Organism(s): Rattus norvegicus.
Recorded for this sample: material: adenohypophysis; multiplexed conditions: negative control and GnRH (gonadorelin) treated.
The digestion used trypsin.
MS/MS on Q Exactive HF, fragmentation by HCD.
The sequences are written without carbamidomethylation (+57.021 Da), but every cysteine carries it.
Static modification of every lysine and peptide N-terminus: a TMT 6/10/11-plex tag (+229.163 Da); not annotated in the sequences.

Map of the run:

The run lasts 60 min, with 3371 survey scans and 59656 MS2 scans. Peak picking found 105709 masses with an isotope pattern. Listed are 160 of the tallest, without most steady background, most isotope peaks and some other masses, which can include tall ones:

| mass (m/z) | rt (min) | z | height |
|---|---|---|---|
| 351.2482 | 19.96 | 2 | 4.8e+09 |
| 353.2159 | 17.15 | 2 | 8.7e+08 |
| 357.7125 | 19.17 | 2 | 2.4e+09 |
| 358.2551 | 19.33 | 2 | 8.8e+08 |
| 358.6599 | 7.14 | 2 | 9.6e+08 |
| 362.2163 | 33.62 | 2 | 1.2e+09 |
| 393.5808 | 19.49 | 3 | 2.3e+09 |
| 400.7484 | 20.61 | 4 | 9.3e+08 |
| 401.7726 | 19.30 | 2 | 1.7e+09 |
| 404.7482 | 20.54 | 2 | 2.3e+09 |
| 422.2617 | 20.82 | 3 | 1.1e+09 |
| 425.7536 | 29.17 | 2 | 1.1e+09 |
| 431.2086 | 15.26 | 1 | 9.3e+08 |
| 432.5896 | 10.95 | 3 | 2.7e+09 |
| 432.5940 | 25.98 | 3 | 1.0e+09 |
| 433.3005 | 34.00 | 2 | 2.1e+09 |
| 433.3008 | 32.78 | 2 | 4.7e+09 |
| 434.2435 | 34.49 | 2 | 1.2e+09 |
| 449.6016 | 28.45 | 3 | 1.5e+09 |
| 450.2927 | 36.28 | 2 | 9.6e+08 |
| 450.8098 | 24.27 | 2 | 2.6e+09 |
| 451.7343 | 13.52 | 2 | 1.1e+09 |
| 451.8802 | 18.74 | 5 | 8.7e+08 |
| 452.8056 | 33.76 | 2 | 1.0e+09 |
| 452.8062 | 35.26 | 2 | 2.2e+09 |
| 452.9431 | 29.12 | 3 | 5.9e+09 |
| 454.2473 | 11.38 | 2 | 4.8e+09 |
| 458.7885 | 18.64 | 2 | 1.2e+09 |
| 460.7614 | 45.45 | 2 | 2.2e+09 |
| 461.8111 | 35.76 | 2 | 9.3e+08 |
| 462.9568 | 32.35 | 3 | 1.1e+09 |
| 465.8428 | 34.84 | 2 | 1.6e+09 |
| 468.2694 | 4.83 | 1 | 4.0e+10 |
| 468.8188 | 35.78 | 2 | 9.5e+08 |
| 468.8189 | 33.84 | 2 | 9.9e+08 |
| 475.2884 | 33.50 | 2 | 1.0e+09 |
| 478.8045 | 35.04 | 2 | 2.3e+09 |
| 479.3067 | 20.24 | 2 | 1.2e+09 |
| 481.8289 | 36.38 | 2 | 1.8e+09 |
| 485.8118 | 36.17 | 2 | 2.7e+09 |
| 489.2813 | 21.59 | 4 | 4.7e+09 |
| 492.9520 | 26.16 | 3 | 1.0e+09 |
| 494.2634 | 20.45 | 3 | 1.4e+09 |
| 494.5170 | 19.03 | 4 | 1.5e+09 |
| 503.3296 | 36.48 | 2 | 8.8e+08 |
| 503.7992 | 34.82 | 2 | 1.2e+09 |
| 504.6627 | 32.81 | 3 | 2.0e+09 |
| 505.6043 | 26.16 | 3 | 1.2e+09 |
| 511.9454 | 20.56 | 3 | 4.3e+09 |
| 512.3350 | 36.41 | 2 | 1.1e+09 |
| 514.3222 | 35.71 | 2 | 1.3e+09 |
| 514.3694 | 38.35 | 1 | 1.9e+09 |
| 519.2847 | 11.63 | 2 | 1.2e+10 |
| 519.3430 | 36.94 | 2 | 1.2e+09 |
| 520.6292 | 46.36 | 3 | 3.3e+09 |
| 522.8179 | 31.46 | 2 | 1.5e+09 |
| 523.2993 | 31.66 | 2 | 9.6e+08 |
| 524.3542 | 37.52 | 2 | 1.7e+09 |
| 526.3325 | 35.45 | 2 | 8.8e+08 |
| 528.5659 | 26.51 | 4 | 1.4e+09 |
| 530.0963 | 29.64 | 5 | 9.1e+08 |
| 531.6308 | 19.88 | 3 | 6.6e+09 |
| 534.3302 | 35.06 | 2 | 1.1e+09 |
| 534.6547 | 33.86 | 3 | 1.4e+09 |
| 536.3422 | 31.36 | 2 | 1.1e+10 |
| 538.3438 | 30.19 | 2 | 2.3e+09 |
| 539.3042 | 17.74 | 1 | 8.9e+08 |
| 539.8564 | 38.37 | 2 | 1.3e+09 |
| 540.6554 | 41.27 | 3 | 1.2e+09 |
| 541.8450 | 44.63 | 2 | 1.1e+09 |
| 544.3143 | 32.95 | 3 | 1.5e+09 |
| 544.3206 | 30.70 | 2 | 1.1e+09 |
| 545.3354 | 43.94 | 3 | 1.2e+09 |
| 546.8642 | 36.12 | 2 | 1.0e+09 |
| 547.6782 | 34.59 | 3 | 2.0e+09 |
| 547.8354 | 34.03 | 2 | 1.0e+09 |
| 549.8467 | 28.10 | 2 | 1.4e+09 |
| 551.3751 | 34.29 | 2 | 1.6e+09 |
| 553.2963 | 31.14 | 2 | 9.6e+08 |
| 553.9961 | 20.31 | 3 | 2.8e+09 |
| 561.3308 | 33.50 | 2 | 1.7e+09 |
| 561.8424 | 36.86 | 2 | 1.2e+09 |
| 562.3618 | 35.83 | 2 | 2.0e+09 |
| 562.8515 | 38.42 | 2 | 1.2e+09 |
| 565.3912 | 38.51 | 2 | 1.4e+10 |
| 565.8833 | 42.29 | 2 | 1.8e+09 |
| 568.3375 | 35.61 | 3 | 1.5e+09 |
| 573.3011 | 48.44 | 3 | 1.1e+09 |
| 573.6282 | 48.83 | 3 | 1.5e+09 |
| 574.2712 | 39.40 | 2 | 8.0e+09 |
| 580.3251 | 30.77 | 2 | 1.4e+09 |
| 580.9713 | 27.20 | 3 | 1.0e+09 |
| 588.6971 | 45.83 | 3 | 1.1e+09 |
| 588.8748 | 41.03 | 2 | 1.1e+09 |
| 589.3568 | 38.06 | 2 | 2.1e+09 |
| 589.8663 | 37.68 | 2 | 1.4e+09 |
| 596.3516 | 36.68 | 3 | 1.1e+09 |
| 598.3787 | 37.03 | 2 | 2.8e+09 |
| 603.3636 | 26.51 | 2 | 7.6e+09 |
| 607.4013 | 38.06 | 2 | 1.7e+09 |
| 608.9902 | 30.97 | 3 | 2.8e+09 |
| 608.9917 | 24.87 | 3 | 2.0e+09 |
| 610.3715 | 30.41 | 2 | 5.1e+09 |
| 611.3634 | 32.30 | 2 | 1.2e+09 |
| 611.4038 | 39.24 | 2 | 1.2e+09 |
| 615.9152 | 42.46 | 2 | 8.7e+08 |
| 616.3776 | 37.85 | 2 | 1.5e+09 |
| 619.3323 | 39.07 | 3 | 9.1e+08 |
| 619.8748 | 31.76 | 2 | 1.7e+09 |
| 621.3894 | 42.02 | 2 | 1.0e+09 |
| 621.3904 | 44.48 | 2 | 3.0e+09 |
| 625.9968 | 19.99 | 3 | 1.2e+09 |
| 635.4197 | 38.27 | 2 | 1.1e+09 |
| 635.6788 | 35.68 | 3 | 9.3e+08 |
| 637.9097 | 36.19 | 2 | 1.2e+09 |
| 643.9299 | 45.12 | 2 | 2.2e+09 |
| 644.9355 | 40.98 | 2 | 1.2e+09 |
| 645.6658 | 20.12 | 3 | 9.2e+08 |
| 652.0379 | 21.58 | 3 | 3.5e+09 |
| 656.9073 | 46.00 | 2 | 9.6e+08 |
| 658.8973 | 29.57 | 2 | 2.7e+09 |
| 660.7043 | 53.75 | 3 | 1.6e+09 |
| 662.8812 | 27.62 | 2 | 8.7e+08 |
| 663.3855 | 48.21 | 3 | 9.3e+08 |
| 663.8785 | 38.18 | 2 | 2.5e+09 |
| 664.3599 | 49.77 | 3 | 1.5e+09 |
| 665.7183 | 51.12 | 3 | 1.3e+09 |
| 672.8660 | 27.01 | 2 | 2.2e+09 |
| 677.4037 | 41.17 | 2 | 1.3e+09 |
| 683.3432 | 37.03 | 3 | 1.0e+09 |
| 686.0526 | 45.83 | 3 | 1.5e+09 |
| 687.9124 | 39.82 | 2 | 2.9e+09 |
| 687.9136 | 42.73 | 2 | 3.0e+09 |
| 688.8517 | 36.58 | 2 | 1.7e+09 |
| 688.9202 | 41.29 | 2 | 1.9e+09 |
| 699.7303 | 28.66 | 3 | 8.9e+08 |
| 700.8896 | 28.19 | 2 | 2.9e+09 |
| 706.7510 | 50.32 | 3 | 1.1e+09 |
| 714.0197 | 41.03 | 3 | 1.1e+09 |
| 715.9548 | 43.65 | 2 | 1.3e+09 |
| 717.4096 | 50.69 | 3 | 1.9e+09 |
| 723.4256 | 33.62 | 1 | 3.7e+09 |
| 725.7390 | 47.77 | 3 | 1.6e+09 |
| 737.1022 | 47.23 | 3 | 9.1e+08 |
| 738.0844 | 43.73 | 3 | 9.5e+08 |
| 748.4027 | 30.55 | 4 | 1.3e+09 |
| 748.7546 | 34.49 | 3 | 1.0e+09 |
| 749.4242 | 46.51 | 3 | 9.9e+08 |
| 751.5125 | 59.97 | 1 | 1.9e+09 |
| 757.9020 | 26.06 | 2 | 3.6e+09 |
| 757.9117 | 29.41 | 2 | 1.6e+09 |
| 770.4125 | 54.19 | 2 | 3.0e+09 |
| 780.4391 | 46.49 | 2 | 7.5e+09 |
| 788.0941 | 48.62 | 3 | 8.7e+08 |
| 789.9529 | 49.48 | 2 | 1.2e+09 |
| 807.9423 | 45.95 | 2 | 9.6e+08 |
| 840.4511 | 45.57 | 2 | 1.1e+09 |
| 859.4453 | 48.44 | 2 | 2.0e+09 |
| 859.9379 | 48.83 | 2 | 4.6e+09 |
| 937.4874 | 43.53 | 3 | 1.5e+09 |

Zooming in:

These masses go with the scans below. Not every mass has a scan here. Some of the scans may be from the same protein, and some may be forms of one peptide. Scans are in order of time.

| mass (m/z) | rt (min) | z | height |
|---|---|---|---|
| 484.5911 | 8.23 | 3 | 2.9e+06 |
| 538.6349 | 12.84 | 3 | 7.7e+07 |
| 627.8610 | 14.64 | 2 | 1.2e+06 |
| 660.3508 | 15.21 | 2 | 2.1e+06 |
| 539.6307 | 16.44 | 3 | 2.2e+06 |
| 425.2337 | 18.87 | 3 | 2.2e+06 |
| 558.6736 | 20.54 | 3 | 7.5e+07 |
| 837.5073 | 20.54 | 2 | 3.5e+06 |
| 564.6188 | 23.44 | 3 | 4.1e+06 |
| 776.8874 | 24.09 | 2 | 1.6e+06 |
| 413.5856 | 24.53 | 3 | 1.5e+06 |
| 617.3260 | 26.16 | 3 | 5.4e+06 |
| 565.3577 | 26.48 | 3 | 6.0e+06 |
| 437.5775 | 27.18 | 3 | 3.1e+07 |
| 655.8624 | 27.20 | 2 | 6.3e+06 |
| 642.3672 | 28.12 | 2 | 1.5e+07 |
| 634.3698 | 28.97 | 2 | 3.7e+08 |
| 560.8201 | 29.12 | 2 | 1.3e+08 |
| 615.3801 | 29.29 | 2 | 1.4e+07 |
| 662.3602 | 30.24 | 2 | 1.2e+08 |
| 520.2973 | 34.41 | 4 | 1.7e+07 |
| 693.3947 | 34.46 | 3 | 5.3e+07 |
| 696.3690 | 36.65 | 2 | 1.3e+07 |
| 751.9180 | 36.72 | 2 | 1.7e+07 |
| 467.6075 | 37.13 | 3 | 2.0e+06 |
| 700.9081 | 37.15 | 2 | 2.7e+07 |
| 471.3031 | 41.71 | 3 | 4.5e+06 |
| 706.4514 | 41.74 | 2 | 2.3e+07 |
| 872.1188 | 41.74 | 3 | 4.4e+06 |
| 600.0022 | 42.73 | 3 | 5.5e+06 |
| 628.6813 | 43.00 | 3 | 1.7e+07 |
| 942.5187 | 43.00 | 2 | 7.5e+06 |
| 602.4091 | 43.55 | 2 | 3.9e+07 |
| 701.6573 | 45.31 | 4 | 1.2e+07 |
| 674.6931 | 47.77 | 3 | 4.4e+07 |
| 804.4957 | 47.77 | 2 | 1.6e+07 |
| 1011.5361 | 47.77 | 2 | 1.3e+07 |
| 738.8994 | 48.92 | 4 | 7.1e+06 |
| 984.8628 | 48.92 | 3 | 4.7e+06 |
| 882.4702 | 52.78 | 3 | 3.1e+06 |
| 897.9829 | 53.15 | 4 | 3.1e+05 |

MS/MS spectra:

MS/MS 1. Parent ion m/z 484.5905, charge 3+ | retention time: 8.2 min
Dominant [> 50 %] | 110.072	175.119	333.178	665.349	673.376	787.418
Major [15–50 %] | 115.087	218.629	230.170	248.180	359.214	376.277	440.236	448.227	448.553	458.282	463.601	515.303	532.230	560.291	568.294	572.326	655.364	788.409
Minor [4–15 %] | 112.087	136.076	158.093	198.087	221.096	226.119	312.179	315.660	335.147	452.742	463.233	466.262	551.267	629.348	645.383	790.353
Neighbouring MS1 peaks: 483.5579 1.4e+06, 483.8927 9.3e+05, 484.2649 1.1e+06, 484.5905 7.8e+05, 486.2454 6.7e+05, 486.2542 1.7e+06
Peak assignments:
175.119,y1
312.179,y2
440.236,y3
568.294,y4
665.349,y5
333.178,y5^2+
359.214,b1
458.282,b2
515.303,b3
572.326,b4
673.376,b5
787.418,b6
158.093,y1-NH3
551.267,y4-NH3
655.364,b5-H2O
226.119,internal PQ
110.072,immonium H
112.087,immonium R-NH3
230.170,intact tag
Peptide: EVGGTNPQQHR, 0.99

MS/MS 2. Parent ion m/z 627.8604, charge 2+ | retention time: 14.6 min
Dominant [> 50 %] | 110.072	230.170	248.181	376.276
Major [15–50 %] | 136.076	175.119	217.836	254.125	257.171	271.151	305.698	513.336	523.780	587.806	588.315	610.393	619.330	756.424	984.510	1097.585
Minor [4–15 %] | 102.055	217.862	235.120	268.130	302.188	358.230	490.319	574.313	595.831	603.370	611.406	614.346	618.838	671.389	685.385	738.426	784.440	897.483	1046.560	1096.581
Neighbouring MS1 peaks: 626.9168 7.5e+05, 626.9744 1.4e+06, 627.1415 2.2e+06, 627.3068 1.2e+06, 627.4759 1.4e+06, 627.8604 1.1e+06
Peak assignments:
175.119,y1
897.483,y8
358.230,b1
614.346,b3
685.385,b4
756.424,b5
230.170,intact tag
Peptide: QQQAAPNLR, 0.90

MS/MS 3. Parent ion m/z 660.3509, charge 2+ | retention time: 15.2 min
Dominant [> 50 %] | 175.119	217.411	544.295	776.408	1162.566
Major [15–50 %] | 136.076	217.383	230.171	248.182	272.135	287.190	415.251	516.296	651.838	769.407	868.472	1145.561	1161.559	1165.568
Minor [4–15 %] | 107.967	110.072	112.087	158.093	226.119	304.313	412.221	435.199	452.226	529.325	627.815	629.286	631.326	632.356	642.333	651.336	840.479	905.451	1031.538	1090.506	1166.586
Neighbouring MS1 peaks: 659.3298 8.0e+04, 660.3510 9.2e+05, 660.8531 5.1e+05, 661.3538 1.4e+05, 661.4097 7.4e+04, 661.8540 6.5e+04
Peak assignments:
175.119,y1
452.226,y3
776.408,y6
905.451,y7
287.190,b1
415.251,b2
544.295,b3
769.407,b5
868.472,b6
1031.538,b7
158.093,y1-NH3
272.135,y2-NH3
435.199,y3-NH3
516.296,a3
840.479,a6
651.336,parent-H2O^2+
651.838,parent-NH3^2+
226.119,internal PQ
112.087,immonium R-NH3
136.076,immonium Y
230.171,intact tag
Peptide: GQEPQVYNR, 0.99

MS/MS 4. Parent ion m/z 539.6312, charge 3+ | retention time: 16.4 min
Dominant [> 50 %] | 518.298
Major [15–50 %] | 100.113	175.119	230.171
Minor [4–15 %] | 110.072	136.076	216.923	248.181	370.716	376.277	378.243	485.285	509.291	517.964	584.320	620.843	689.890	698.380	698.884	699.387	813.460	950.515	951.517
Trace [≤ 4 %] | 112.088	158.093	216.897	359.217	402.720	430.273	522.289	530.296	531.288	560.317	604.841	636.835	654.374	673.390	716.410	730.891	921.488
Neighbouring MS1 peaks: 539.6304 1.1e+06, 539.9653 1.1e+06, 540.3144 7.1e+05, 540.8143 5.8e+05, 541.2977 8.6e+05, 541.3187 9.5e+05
Peak assignments:
175.119,y1
560.317,y5
716.410,y7
813.460,y8
485.285,y9^2+
620.843,y12^2+
402.720,b5^2+
636.835,b10^2+
158.093,y1-NH3
699.387,y7-NH3
518.298,parent-CH4SO^3+
112.088,immonium R-NH3
230.171,intact tag
Peptide: M(ox)GVDRPGVTNVAR, 0.99

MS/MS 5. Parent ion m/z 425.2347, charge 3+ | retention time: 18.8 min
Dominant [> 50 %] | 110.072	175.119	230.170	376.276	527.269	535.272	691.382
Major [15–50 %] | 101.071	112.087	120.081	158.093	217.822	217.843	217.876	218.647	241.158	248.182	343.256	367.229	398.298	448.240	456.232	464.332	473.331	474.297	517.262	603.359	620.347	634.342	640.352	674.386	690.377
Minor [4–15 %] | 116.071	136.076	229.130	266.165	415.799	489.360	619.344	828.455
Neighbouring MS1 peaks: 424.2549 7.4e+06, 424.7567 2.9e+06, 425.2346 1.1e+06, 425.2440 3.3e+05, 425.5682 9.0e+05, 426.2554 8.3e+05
Peak assignments:
175.119,y1
456.232,y4
527.269,y5
640.352,y6
448.240,b1
535.272,b2
634.342,b3
158.093,y1-NH3
517.262,b2-H2O
110.072,immonium H
112.087,immonium R-NH3
230.170,intact tag
Peptide: W(diox)SVLAGHSR, 0.90

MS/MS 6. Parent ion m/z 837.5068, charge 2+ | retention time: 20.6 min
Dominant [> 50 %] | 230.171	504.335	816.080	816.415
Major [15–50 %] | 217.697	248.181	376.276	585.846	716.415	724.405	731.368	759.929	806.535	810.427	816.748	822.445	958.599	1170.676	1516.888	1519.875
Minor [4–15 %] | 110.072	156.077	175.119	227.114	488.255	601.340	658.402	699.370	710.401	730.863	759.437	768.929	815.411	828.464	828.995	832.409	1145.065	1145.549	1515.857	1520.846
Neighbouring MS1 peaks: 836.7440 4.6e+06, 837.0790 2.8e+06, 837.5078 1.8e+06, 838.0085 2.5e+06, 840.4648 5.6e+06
Peak assignments:
376.276,y1
504.335,y2
716.415,y4
658.402,y7^2+
488.255,b2
601.340,b3
958.599,b4
1170.676,b6
585.846,b6^2+
828.995,parent-NH3^2+
230.171,intact tag
Peptide: EELKPDQK, 0.99

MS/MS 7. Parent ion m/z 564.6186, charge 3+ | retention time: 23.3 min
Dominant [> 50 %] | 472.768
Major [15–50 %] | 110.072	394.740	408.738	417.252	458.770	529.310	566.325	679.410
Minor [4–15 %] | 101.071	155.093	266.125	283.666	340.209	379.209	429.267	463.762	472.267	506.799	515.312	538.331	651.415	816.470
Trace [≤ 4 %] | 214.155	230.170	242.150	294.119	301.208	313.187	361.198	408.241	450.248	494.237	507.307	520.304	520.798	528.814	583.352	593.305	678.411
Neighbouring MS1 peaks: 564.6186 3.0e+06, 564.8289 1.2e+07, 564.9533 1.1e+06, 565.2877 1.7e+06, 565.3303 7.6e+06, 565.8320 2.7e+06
Peak assignments:
379.209,y3
494.237,y4
593.305,y5
361.198,y3-H2O
101.071,immonium Q
110.072,immonium H
230.170,intact tag
Peptide: M(ox)QGSLEAHVN(deam)GFR, 0.45

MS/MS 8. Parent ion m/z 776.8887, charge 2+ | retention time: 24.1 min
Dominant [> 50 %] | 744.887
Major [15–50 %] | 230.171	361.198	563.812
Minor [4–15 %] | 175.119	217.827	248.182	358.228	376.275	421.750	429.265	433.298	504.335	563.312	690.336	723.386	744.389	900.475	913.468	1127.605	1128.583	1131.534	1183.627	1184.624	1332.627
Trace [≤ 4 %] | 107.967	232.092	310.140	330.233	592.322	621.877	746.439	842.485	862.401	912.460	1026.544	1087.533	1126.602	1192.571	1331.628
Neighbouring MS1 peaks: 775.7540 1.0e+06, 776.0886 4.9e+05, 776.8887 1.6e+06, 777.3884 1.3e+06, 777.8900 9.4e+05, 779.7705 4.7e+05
Peak assignments:
175.119,y1
361.198,y2
358.228,b1
429.265,b2
1192.571,b9
330.233,a1
744.887,parent-CH4SO^2+
230.171,intact tag
Peptide: QAATM(ox)SEVEWR, 0.90

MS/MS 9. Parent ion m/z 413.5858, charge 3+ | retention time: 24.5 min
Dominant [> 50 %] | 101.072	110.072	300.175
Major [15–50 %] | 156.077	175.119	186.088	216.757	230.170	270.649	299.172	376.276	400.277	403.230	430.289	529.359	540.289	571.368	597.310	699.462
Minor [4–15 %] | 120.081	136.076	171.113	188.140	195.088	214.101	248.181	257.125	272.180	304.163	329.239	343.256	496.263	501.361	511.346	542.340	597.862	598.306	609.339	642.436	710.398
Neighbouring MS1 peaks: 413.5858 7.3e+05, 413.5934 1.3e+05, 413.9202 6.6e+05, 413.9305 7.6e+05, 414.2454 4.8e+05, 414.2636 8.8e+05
Peak assignments:
175.119,y1
710.398,y6
343.256,b1
529.359,b3
511.346,b3-H2O
501.361,a3
110.072,immonium H
230.170,intact tag
Peptide: LVSHSTPIR, 0.80

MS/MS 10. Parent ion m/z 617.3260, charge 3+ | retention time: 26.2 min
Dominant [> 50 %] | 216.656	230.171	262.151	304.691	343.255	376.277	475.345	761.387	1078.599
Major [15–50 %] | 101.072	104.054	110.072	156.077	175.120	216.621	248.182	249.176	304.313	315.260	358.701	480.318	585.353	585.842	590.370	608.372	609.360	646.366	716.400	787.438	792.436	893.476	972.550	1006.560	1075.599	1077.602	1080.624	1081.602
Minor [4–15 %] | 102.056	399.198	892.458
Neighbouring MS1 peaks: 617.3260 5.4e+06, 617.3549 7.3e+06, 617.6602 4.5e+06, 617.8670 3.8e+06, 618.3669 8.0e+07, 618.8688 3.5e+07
Peak assignments:
156.077,y1
399.198,y4
343.255,b1
480.318,b2
608.372,b3
304.691,b3^2+
1081.602,b8
590.370,b3-H2O
315.260,a1
101.072,immonium Q
102.056,immonium E
110.072,immonium H
230.171,intact tag
Peptide: LHQLSGSEQLEATAH, 0.65

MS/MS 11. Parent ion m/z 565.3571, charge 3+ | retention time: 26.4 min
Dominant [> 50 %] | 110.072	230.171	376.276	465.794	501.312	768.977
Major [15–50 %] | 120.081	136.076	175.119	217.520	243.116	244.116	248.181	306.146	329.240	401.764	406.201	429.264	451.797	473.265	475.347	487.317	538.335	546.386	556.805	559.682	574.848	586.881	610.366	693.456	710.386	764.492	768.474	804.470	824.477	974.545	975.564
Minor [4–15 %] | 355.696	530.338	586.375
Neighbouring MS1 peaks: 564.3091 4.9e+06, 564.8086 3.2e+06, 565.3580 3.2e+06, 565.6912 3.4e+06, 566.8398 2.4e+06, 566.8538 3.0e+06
Peak assignments:
376.276,y1
475.347,y2
546.386,y3
693.456,y4
764.492,y5
401.764,b3^2+
465.794,b4^2+
501.312,b5^2+
574.848,b6^2+
610.366,b7^2+
559.682,parent-NH3^3+
120.081,immonium F
230.171,intact tag
Peptide: KTNQAFAVK, 0.99

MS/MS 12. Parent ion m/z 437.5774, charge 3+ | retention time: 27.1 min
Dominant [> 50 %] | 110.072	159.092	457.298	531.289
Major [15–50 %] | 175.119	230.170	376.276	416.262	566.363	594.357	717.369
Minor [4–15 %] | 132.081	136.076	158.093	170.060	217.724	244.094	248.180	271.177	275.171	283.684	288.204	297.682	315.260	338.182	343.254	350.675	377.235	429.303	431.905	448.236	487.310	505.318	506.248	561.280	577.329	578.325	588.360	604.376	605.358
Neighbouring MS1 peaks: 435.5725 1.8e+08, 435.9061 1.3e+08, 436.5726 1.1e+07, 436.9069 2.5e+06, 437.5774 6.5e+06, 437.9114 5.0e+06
Peak assignments:
175.119,y1
288.204,y2
416.262,y4
531.289,y5
717.369,y6
343.254,b1
457.298,b2
594.357,b3
297.682,b3^2+
448.236,b5^2+
158.093,y1-NH3
271.177,y2-NH3
350.675,y6-NH3^2+
577.329,b3-NH3
315.260,a1
429.303,a2
566.363,a3
431.905,parent-NH3^3+
244.094,internal DGA
110.072,immonium H
159.092,immonium W
230.170,intact tag
Peptide: INHWDGAIR, 0.99

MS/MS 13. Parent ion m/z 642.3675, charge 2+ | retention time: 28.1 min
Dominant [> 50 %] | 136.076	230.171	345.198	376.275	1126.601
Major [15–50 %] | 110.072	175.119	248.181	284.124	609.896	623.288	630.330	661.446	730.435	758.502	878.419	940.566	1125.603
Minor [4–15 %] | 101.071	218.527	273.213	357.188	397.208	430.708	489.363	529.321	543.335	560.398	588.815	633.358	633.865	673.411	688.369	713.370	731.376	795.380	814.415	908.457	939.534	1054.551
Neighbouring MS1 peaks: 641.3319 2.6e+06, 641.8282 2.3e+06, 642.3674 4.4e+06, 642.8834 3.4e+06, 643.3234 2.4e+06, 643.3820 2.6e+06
Peak assignments:
376.275,y1
489.363,y2
560.398,y3
661.446,y4
939.534,y6
345.198,b1
623.288,b3
795.380,b5
908.457,b6
633.358,parent-H2O^2+
136.076,immonium Y
230.171,intact tag
633.865,parent-H2O^2+ isotope
Peptide: DYDTALK, 0.99

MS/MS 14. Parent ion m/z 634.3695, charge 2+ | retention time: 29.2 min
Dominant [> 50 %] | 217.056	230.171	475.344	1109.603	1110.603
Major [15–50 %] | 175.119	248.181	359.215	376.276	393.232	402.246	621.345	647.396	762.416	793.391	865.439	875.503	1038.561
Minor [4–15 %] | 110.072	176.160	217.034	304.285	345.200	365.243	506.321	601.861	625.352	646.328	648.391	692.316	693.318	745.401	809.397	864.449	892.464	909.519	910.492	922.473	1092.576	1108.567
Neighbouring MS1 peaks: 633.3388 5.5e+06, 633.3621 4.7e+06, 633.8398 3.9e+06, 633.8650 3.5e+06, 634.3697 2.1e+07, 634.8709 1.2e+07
Peak assignments:
376.276,y1
909.519,y6
359.215,b1
646.328,b4
745.401,b5
892.464,b6
506.321,y2-NH3
230.171,intact tag
Peptide: EASEVFK, 0.50

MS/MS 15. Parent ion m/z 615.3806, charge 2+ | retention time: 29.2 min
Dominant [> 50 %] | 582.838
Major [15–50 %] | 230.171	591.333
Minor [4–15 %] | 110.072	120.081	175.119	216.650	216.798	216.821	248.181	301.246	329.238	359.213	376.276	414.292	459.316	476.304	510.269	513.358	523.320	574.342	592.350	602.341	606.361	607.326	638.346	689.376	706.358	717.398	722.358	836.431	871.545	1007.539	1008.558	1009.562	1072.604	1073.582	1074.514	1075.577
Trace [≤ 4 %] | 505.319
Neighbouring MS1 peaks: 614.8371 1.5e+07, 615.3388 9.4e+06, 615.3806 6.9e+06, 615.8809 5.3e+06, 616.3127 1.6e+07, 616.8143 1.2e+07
Peak assignments:
376.276,y1
717.398,y4
414.292,b2
513.358,b3
602.341,y3-H2O
230.171,intact tag
Peptide: ALVPEDK, 0.90

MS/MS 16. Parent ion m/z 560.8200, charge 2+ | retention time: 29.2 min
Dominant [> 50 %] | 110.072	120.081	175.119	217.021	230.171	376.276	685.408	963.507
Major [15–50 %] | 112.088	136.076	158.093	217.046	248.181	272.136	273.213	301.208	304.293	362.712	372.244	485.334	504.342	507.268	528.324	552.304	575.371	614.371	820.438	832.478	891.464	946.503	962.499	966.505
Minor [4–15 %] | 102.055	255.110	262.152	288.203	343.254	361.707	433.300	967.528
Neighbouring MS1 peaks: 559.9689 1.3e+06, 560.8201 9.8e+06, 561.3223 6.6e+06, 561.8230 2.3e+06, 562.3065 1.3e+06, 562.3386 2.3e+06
Peak assignments:
175.119,y1
507.268,y4
820.438,y7
301.208,b1
372.244,b2
485.334,b3
614.371,b4
685.408,b5
832.478,b6
158.093,y1-NH3
272.136,y2-NH3
273.213,a1
552.304,parent-NH3^2+
102.055,immonium E
112.088,immonium R-NH3
120.081,immonium F
230.171,intact tag
Peptide: AAIEAFNR, 0.99

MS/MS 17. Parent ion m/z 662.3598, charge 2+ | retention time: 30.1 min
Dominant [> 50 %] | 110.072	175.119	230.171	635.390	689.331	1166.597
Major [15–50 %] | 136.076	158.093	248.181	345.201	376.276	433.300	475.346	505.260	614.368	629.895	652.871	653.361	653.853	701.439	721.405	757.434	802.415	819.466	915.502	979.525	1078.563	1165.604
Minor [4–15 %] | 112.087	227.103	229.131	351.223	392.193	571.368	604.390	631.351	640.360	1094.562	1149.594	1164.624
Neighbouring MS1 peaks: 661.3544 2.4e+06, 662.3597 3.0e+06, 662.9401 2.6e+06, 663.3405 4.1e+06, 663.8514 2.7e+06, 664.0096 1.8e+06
Peak assignments:
175.119,y1
635.390,y5
979.525,y8
345.201,b1
689.331,b4
802.415,b5
915.502,b6
1078.563,b7
1149.594,b8
158.093,y1-NH3
229.131,y2-NH3
392.193,y3-NH3
653.361,parent-H2O^2+
653.853,parent-NH3^2+
112.087,immonium R-NH3
136.076,immonium Y
230.171,intact tag
Peptide: DTQDILYAR, 0.99

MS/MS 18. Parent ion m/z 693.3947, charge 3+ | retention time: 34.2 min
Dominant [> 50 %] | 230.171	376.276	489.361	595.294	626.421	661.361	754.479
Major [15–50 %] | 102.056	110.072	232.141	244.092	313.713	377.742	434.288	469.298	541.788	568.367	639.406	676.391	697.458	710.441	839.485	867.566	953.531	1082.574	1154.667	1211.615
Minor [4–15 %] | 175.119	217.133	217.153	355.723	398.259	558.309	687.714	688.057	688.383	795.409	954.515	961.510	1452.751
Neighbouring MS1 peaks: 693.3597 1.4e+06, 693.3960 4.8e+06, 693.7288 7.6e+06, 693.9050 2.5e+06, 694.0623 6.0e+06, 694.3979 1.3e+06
Peak assignments:
376.276,y1
489.361,y2
626.421,y3
313.713,y3^2+
697.458,y4
754.479,y5
377.742,y5^2+
867.566,y6
434.288,y6^2+
398.259,b2
469.298,b3
568.367,b4
639.406,b5
710.441,b6
839.485,b7
953.531,b8
1082.574,b9
1211.615,b10
1452.751,b13
795.409,b14^2+
687.714,parent-NH3^3+
244.092,internal EN
102.056,immonium E
110.072,immonium H
230.171,intact tag
Peptide: PAAVAAENEEIGAHIK, 0.99

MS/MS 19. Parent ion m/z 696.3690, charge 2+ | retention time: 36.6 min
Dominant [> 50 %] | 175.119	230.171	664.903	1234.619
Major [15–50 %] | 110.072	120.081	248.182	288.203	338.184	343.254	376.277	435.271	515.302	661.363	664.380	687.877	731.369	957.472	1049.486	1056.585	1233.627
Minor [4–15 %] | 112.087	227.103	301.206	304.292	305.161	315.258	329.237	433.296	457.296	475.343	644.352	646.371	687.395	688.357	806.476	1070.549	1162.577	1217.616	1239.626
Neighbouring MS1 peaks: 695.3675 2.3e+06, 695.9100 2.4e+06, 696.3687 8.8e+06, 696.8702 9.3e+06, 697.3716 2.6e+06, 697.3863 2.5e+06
Peak assignments:
175.119,y1
435.271,y3
661.363,y5
1049.486,y8
343.254,b1
457.296,b2
731.369,b4
957.472,b6
1070.549,b7
1217.616,b8
305.161,y2-NH3
315.258,a1
112.087,immonium R-NH3
120.081,immonium F
230.171,intact tag
Peptide: LNCNPELFR, 0.99

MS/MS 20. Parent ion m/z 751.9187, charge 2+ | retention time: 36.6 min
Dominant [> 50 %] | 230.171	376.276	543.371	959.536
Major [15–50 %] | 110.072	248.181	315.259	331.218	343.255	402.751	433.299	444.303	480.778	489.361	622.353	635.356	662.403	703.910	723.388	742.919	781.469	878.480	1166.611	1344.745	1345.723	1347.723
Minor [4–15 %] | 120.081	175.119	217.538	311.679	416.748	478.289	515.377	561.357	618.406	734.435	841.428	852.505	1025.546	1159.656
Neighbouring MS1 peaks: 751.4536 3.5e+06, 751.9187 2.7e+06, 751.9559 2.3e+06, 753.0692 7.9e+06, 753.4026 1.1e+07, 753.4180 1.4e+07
Peak assignments: -
Peptide: none found

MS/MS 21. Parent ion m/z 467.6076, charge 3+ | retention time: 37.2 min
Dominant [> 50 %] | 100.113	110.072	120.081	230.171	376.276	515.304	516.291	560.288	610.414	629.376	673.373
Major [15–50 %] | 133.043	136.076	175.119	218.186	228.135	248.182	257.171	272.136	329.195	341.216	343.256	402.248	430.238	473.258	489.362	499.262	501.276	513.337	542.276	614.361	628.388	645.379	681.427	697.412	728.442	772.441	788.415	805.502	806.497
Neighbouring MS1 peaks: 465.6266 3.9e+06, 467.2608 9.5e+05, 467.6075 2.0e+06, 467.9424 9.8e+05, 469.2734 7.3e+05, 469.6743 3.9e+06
Peak assignments:
175.119,y1
402.248,y3
516.291,y4
629.376,y5
728.442,y6
473.258,b2
560.288,b3
673.373,b4
772.441,b5
272.136,y2-NH3
499.262,y4-NH3
542.276,b3-H2O
645.379,a4
341.216,internal INL
230.171,intact tag
Peptide: QDSLVINLNR, 0.99
Probably co-isolated: GVEICIATPGR (3+, m/z 467.93): y3 329.195, y5 501.276, b3 515.304, y6 614.361, b4 628.388, b5 788.415

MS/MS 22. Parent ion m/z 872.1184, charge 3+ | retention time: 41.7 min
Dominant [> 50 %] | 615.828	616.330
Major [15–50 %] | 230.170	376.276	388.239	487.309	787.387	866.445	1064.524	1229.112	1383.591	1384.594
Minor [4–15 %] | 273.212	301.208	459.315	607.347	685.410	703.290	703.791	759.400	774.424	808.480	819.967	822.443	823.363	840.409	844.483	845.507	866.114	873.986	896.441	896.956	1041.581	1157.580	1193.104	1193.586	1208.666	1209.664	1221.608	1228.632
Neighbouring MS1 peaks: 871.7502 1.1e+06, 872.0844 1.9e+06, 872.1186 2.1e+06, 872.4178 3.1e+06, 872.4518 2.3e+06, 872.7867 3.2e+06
Peak assignments: -
Peptide: no confident match

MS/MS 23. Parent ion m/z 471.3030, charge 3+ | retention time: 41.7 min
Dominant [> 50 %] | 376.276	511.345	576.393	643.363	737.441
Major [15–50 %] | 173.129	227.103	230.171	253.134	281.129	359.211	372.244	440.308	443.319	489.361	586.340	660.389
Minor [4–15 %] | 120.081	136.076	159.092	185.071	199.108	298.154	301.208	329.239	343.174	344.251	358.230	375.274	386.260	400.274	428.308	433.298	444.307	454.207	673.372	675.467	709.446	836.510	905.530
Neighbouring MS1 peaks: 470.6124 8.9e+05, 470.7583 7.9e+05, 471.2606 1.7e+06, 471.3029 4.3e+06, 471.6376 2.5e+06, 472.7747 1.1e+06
Peak assignments:
376.276,y1
489.361,y2
576.393,y3
675.467,y4
440.308,b2
511.345,b3
737.441,b5
836.510,b6
905.530,b7-H2O
709.446,a5
199.108,internal PE-CO
227.103,internal PE
230.171,intact tag
Peptide: PLAPEVSIK, 0.90

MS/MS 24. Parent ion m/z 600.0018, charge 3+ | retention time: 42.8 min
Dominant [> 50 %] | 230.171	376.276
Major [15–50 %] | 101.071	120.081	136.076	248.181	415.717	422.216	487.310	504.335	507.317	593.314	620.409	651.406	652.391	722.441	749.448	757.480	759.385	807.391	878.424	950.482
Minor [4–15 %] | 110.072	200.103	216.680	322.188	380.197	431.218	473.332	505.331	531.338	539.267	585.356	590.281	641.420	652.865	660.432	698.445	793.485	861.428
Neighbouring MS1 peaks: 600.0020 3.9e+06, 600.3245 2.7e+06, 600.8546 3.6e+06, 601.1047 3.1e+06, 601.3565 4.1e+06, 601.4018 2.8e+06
Peak assignments:
376.276,y1
507.317,y2
620.409,y3
749.448,y4
531.338,b3
950.482,b7
861.428,b6-H2O
230.171,intact tag
Peptide: SLTCTSAVEIMK, 0.99

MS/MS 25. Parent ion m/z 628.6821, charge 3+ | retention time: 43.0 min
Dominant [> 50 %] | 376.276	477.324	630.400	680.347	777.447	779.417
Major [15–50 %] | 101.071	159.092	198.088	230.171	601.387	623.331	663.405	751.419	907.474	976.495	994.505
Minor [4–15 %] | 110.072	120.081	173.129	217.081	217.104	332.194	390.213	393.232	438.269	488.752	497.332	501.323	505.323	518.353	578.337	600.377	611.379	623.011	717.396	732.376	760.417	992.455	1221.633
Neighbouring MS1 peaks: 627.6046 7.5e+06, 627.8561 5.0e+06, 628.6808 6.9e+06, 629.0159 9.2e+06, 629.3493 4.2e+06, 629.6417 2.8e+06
Peak assignments:
376.276,y1
477.324,y2
663.405,y3
777.447,y4
393.232,b1
623.331,b3
680.347,b4
779.417,b5
907.474,b6
994.505,b7
1221.633,b9
760.417,y4-NH3
976.495,b7-H2O
751.419,a5
623.011,parent-NH3^3+
101.071,immonium Q
159.092,immonium W
230.171,intact tag
Peptide: YTEGVQSLNWTK, 0.99

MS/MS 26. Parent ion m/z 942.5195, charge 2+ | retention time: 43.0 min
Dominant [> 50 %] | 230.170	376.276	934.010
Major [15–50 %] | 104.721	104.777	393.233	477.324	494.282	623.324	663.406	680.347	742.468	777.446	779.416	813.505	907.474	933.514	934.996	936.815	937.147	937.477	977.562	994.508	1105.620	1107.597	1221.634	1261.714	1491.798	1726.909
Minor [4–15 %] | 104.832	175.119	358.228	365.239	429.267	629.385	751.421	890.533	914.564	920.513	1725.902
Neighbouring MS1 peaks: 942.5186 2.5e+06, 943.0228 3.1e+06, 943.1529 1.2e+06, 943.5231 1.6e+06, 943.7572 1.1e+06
Same neutral mass as scan 25, in a different charge state and at about the same time. The peaks in common include scan 25's b5, b6, b7, b9, y1, y2, y3 and y4.
Peak assignments:
376.276,y1
477.324,y2
663.406,y3
777.446,y4
890.533,y5
977.562,y6
1105.620,y7
1261.714,y9
1491.798,y11
393.233,b1
494.282,b2
623.324,b3
680.347,b4
779.416,b5
907.474,b6
994.508,b7
1107.597,b8
1221.634,b9
365.239,a1
751.421,a5
933.514,parent-H2O^2+
934.010,parent-NH3^2+
230.170,intact tag
Peptide: YTEGVQSLNWTK, 0.99

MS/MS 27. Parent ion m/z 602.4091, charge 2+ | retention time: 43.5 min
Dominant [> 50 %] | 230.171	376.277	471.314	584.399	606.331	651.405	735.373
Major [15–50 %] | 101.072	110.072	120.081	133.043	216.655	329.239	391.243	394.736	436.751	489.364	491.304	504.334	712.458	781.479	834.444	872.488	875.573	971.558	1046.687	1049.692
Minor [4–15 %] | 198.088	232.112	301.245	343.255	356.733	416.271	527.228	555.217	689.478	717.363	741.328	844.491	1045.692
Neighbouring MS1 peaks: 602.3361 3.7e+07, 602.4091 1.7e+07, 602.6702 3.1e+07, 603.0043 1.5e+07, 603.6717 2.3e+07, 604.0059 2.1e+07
Peak assignments:
376.277,y1
489.364,y2
689.478,y4
875.573,y6
329.239,b1
416.271,b2
301.245,a1
230.171,intact tag
Peptide: VSVSLLK, 0.95

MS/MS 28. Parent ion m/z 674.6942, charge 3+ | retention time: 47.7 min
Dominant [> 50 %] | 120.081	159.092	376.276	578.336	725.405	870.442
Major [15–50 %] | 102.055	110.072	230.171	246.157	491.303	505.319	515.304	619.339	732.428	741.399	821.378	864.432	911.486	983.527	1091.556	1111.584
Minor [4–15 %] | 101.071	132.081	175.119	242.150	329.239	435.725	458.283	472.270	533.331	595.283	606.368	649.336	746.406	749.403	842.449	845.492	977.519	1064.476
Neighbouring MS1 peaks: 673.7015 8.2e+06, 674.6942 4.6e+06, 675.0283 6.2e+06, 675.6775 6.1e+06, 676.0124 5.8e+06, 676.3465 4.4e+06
Peak assignments:
376.276,y1
491.303,y2
246.157,y2^2+
578.336,y3
725.405,y4
911.486,y5
329.239,b1
458.283,b2
515.304,b3
741.399,b5
870.442,b6
983.527,b7
1111.584,b8
842.449,a6
242.150,internal IQ
101.071,immonium Q
102.055,immonium E
120.081,immonium F
159.092,immonium W
230.171,intact tag
Peptide: VEGPEEIQWFSDK, 0.99
Probably co-isolated: VGFSEDINLPESFDAR (3+, m/z 675.68): y1 175.119, b3 533.331, y5 595.283, b5 749.403, y7 821.378, b6 864.432, b7 977.519, b8 1091.556

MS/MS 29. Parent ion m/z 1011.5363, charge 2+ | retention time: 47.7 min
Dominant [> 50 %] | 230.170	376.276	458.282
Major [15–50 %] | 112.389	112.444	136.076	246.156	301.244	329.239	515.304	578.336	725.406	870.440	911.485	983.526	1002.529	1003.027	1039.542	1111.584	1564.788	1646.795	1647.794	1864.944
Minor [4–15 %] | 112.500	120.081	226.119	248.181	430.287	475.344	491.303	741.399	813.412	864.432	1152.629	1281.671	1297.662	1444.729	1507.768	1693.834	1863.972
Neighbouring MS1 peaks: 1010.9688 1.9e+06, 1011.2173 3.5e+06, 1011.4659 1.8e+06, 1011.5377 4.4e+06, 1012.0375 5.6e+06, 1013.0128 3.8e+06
Same neutral mass as scan 28, in a different charge state and at about the same time. Recurring here: scan 28's b6, b7, b8, y1, y2, y3, y4 and y5.
Peak assignments:
376.276,y1
491.303,y2
578.336,y3
725.406,y4
911.485,y5
1039.542,y6
1152.629,y7
1281.671,y8
1507.768,y10
1564.788,y11
1693.834,y12
329.239,b1
458.282,b2
515.304,b3
741.399,b5
870.440,b6
983.526,b7
1111.584,b8
1297.662,b9
1444.729,b10
1646.795,b12
301.244,a1
430.287,a2
1002.529,parent-H2O^2+
1003.027,parent-NH3^2+
120.081,immonium F
230.170,intact tag
1647.794,b12 isotope
Peptide: VEGPEEIQWFSDK, 0.99

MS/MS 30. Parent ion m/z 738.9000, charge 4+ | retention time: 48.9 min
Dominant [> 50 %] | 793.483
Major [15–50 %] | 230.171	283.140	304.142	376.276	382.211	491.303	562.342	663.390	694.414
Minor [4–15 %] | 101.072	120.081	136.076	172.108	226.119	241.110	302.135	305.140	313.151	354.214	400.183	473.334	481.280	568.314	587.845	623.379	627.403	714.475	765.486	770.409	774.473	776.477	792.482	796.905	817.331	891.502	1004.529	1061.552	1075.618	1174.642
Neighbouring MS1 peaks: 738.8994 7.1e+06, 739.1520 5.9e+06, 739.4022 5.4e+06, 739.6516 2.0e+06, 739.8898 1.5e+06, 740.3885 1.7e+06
Peak assignments:
376.276,y1
491.303,y2
562.342,y3
663.390,y4
776.477,y5
891.502,y6
796.905,y14^2+
623.379,b3
694.414,b4
793.483,b5
1075.618,b8
765.486,a5
226.119,internal PQ
283.140,internal PGQ
313.151,internal SPQ
382.211,internal VPGQ
400.183,internal SPQS
481.280,internal PGQVV
568.314,internal PGQVVS
101.072,immonium Q
120.081,immonium F
230.171,intact tag
Peptide: FFVAVPGQVVSPQSSSSGADLTADK, 0.90

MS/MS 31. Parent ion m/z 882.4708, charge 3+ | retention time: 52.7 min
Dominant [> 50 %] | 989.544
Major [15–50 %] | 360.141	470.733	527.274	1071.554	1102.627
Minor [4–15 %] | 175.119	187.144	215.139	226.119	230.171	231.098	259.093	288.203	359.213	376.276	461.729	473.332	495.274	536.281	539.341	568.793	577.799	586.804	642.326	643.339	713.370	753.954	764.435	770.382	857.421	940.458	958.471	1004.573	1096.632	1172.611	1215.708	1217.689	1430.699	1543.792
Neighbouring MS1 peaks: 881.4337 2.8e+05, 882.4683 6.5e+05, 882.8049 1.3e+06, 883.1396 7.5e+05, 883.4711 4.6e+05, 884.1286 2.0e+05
Peak assignments:
175.119,y1
288.203,y2
764.435,y6
989.544,y8
495.274,y8^2+
1102.627,y9
1215.708,y10
359.213,b1
642.326,b4
713.370,b5
770.382,b6
857.421,b7
958.471,b8
1071.554,b9
1172.611,b10
1430.699,b12
1543.792,b13
940.458,b8-H2O
187.144,internal TI-CO
215.139,internal TI
226.119,internal PQ
231.098,internal TE
259.093,internal EE
360.141,internal TEE
230.171,intact tag
Peptide: EPGEAGSTITEELIPQYLAELR, 0.99

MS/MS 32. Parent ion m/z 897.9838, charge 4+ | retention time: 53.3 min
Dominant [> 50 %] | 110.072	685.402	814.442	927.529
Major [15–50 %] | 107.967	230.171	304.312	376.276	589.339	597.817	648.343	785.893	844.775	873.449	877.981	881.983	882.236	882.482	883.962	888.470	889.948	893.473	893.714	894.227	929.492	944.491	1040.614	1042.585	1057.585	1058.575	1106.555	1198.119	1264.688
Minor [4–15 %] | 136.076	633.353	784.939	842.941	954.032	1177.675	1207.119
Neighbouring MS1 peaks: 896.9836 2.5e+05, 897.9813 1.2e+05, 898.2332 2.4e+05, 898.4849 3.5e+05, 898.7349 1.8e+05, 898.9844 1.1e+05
Peak assignments:
685.402,y7
814.442,y8
927.529,y9
1040.614,y10
1177.675,y11
589.339,y11^2+
1264.688,y12
1198.119,y22^2+
844.775,y23^3+
882.482,y24^3+
1058.575,y29^3+
873.449,b6
944.491,b7
1057.585,b8
597.817,b9^2+
648.343,b10^2+
785.893,b12^2+
1106.555,b18^2+
883.962,b14-H2O^2+
881.983,parent-CH4SO^4+
893.473,parent-H2O^4+
893.714,parent-NH3^4+
110.072,immonium H
230.171,intact tag
882.236,parent-CH4SO^4+ isotope
Peptide: EGISQEALHTQM(ox)LTAVQEISHLIEPLASAAR, 0.90

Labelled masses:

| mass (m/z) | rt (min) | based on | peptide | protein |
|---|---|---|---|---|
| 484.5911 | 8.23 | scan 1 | EVGGTNPQQHR | Bms1 |
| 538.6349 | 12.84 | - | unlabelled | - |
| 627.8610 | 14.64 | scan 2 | QQQAAPNLR | Bms1 |
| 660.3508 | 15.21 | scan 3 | GQEPQVYNR | Tspyl2 |
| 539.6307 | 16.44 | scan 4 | M(ox)GVDRPGVTNVAR | Rps6ka5 |
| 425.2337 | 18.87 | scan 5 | W(diox)SVLAGHSR | Tln1 |
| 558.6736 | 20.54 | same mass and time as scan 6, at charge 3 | EELKPDQK | Srp68 |
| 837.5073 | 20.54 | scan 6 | EELKPDQK | Srp68 |
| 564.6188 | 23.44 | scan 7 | M(ox)QGSLEAHVN(deam)GFR (only a guess) | Supt16h, if the peptide is right |
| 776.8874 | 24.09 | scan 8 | QAATM(ox)SEVEWR | Srp68 |
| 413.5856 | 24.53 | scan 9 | LVSHSTPIR (uncertain) | Tspyl2, if the peptide is right |
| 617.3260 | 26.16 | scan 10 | LHQLSGSEQLEATAH (uncertain) | Spag9, if the peptide is right |
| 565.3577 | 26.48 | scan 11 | KTNQAFAVK | Rps6ka5 |
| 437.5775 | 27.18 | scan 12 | INHWDGAIR | Tubulin-specific chaperone D (A6HLP7) |
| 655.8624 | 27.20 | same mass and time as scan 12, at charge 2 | INHWDGAIR | Tubulin-specific chaperone D (A6HLP7) |
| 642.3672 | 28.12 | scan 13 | DYDTALK | Naa16 |
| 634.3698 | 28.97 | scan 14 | EASEVFK (uncertain) | Naa16, if the peptide is right |
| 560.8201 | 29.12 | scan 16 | AAIEAFNR | Srp68 |
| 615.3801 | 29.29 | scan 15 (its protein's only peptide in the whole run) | ALVPEDK | Slc39a10 (rests on one peptide) |
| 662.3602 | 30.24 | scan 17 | DTQDILYAR | Clybl |
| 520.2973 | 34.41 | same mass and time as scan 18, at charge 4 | PAAVAAENEEIGAHIK | Tln1 |
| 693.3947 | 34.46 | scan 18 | PAAVAAENEEIGAHIK | Tln1 |
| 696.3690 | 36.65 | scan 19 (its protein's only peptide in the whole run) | LNCNPELFR | Sec24a (rests on one peptide) |
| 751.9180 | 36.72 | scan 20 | unlabelled | - |
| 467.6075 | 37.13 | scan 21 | QDSLVINLNR | Supt16h |
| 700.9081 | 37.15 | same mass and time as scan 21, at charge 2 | QDSLVINLNR | Supt16h |
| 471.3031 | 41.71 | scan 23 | PLAPEVSIK | - |
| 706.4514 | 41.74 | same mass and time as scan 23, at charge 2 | PLAPEVSIK | - |
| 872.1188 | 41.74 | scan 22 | unlabelled | - |
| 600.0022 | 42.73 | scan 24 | SLTCTSAVEIMK | Rps6ka5 |
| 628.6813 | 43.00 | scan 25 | YTEGVQSLNWTK | Supt16h |
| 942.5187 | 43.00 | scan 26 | YTEGVQSLNWTK | Supt16h |
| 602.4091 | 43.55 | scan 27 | VSVSLLK | Tubulin-specific chaperone D (A6HLP7) |
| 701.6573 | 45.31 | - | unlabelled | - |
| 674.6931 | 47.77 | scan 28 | VEGPEEIQWFSDK | Clybl |
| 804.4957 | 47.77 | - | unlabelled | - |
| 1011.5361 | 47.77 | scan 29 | VEGPEEIQWFSDK | Clybl |
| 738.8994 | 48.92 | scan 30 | FFVAVPGQVVSPQSSSSGADLTADK | Spag9 |
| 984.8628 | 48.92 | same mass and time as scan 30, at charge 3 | FFVAVPGQVVSPQSSSSGADLTADK | Spag9 |
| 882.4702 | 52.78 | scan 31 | EPGEAGSTITEELIPQYLAELR | Tubulin-specific chaperone D (A6HLP7) |
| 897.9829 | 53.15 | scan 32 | EGISQEALHTQM(ox)LTAVQEISHLIEPLASAAR | Tln1 |

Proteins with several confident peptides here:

- Scans 1 and 2: 2 peptides of BMS1 ribosome biogenesis factor (Bms1, A0A096MJ94). These scans cover residues 615-625 and 682-690 of its 1282 residues.
- Scans 4, 11 and 24: 3 peptides of Ribosomal protein S6 kinase (Rps6ka5, D3ZY17). These scans cover residues 426-438, 475-483 and 656-667 of its 827 residues.
- Scans 5, 18 and 32: 3 peptides of Talin 1 (Tln1, A0A8I6ABG6). These scans cover residues 1647-1655, 1708-1738 and 1919-1934 of its 2558 residues.
- Scans 6, 8 and 16: 3 peptides of Signal recognition particle subunit SRP68 (Srp68, A0A8I6G2B2). These scans cover residues 273-280, 356-366 and 420-427 of its 693 residues.
- Scans 12, 27 and 31: 3 peptides of Tubulin-specific chaperone D (rCG_35584, A6HLP7). These scans cover residues 574-582, 721-742 and 1018-1024 of its 1172 residues.
- Scans 17, 28 and 29: 2 peptides of Citramalyl-CoA lyase, mitochondrial (Clybl, Q5I0K3). These scans cover residues 136-148 and 216-224 of its 338 residues.
- Scans 21, 25 and 26: 2 peptides of FACT complex subunit (Supt16h, D4A4J0). These scans cover residues 648-657 and 893-904 of its 1047 residues. Scan 7 may belong here too.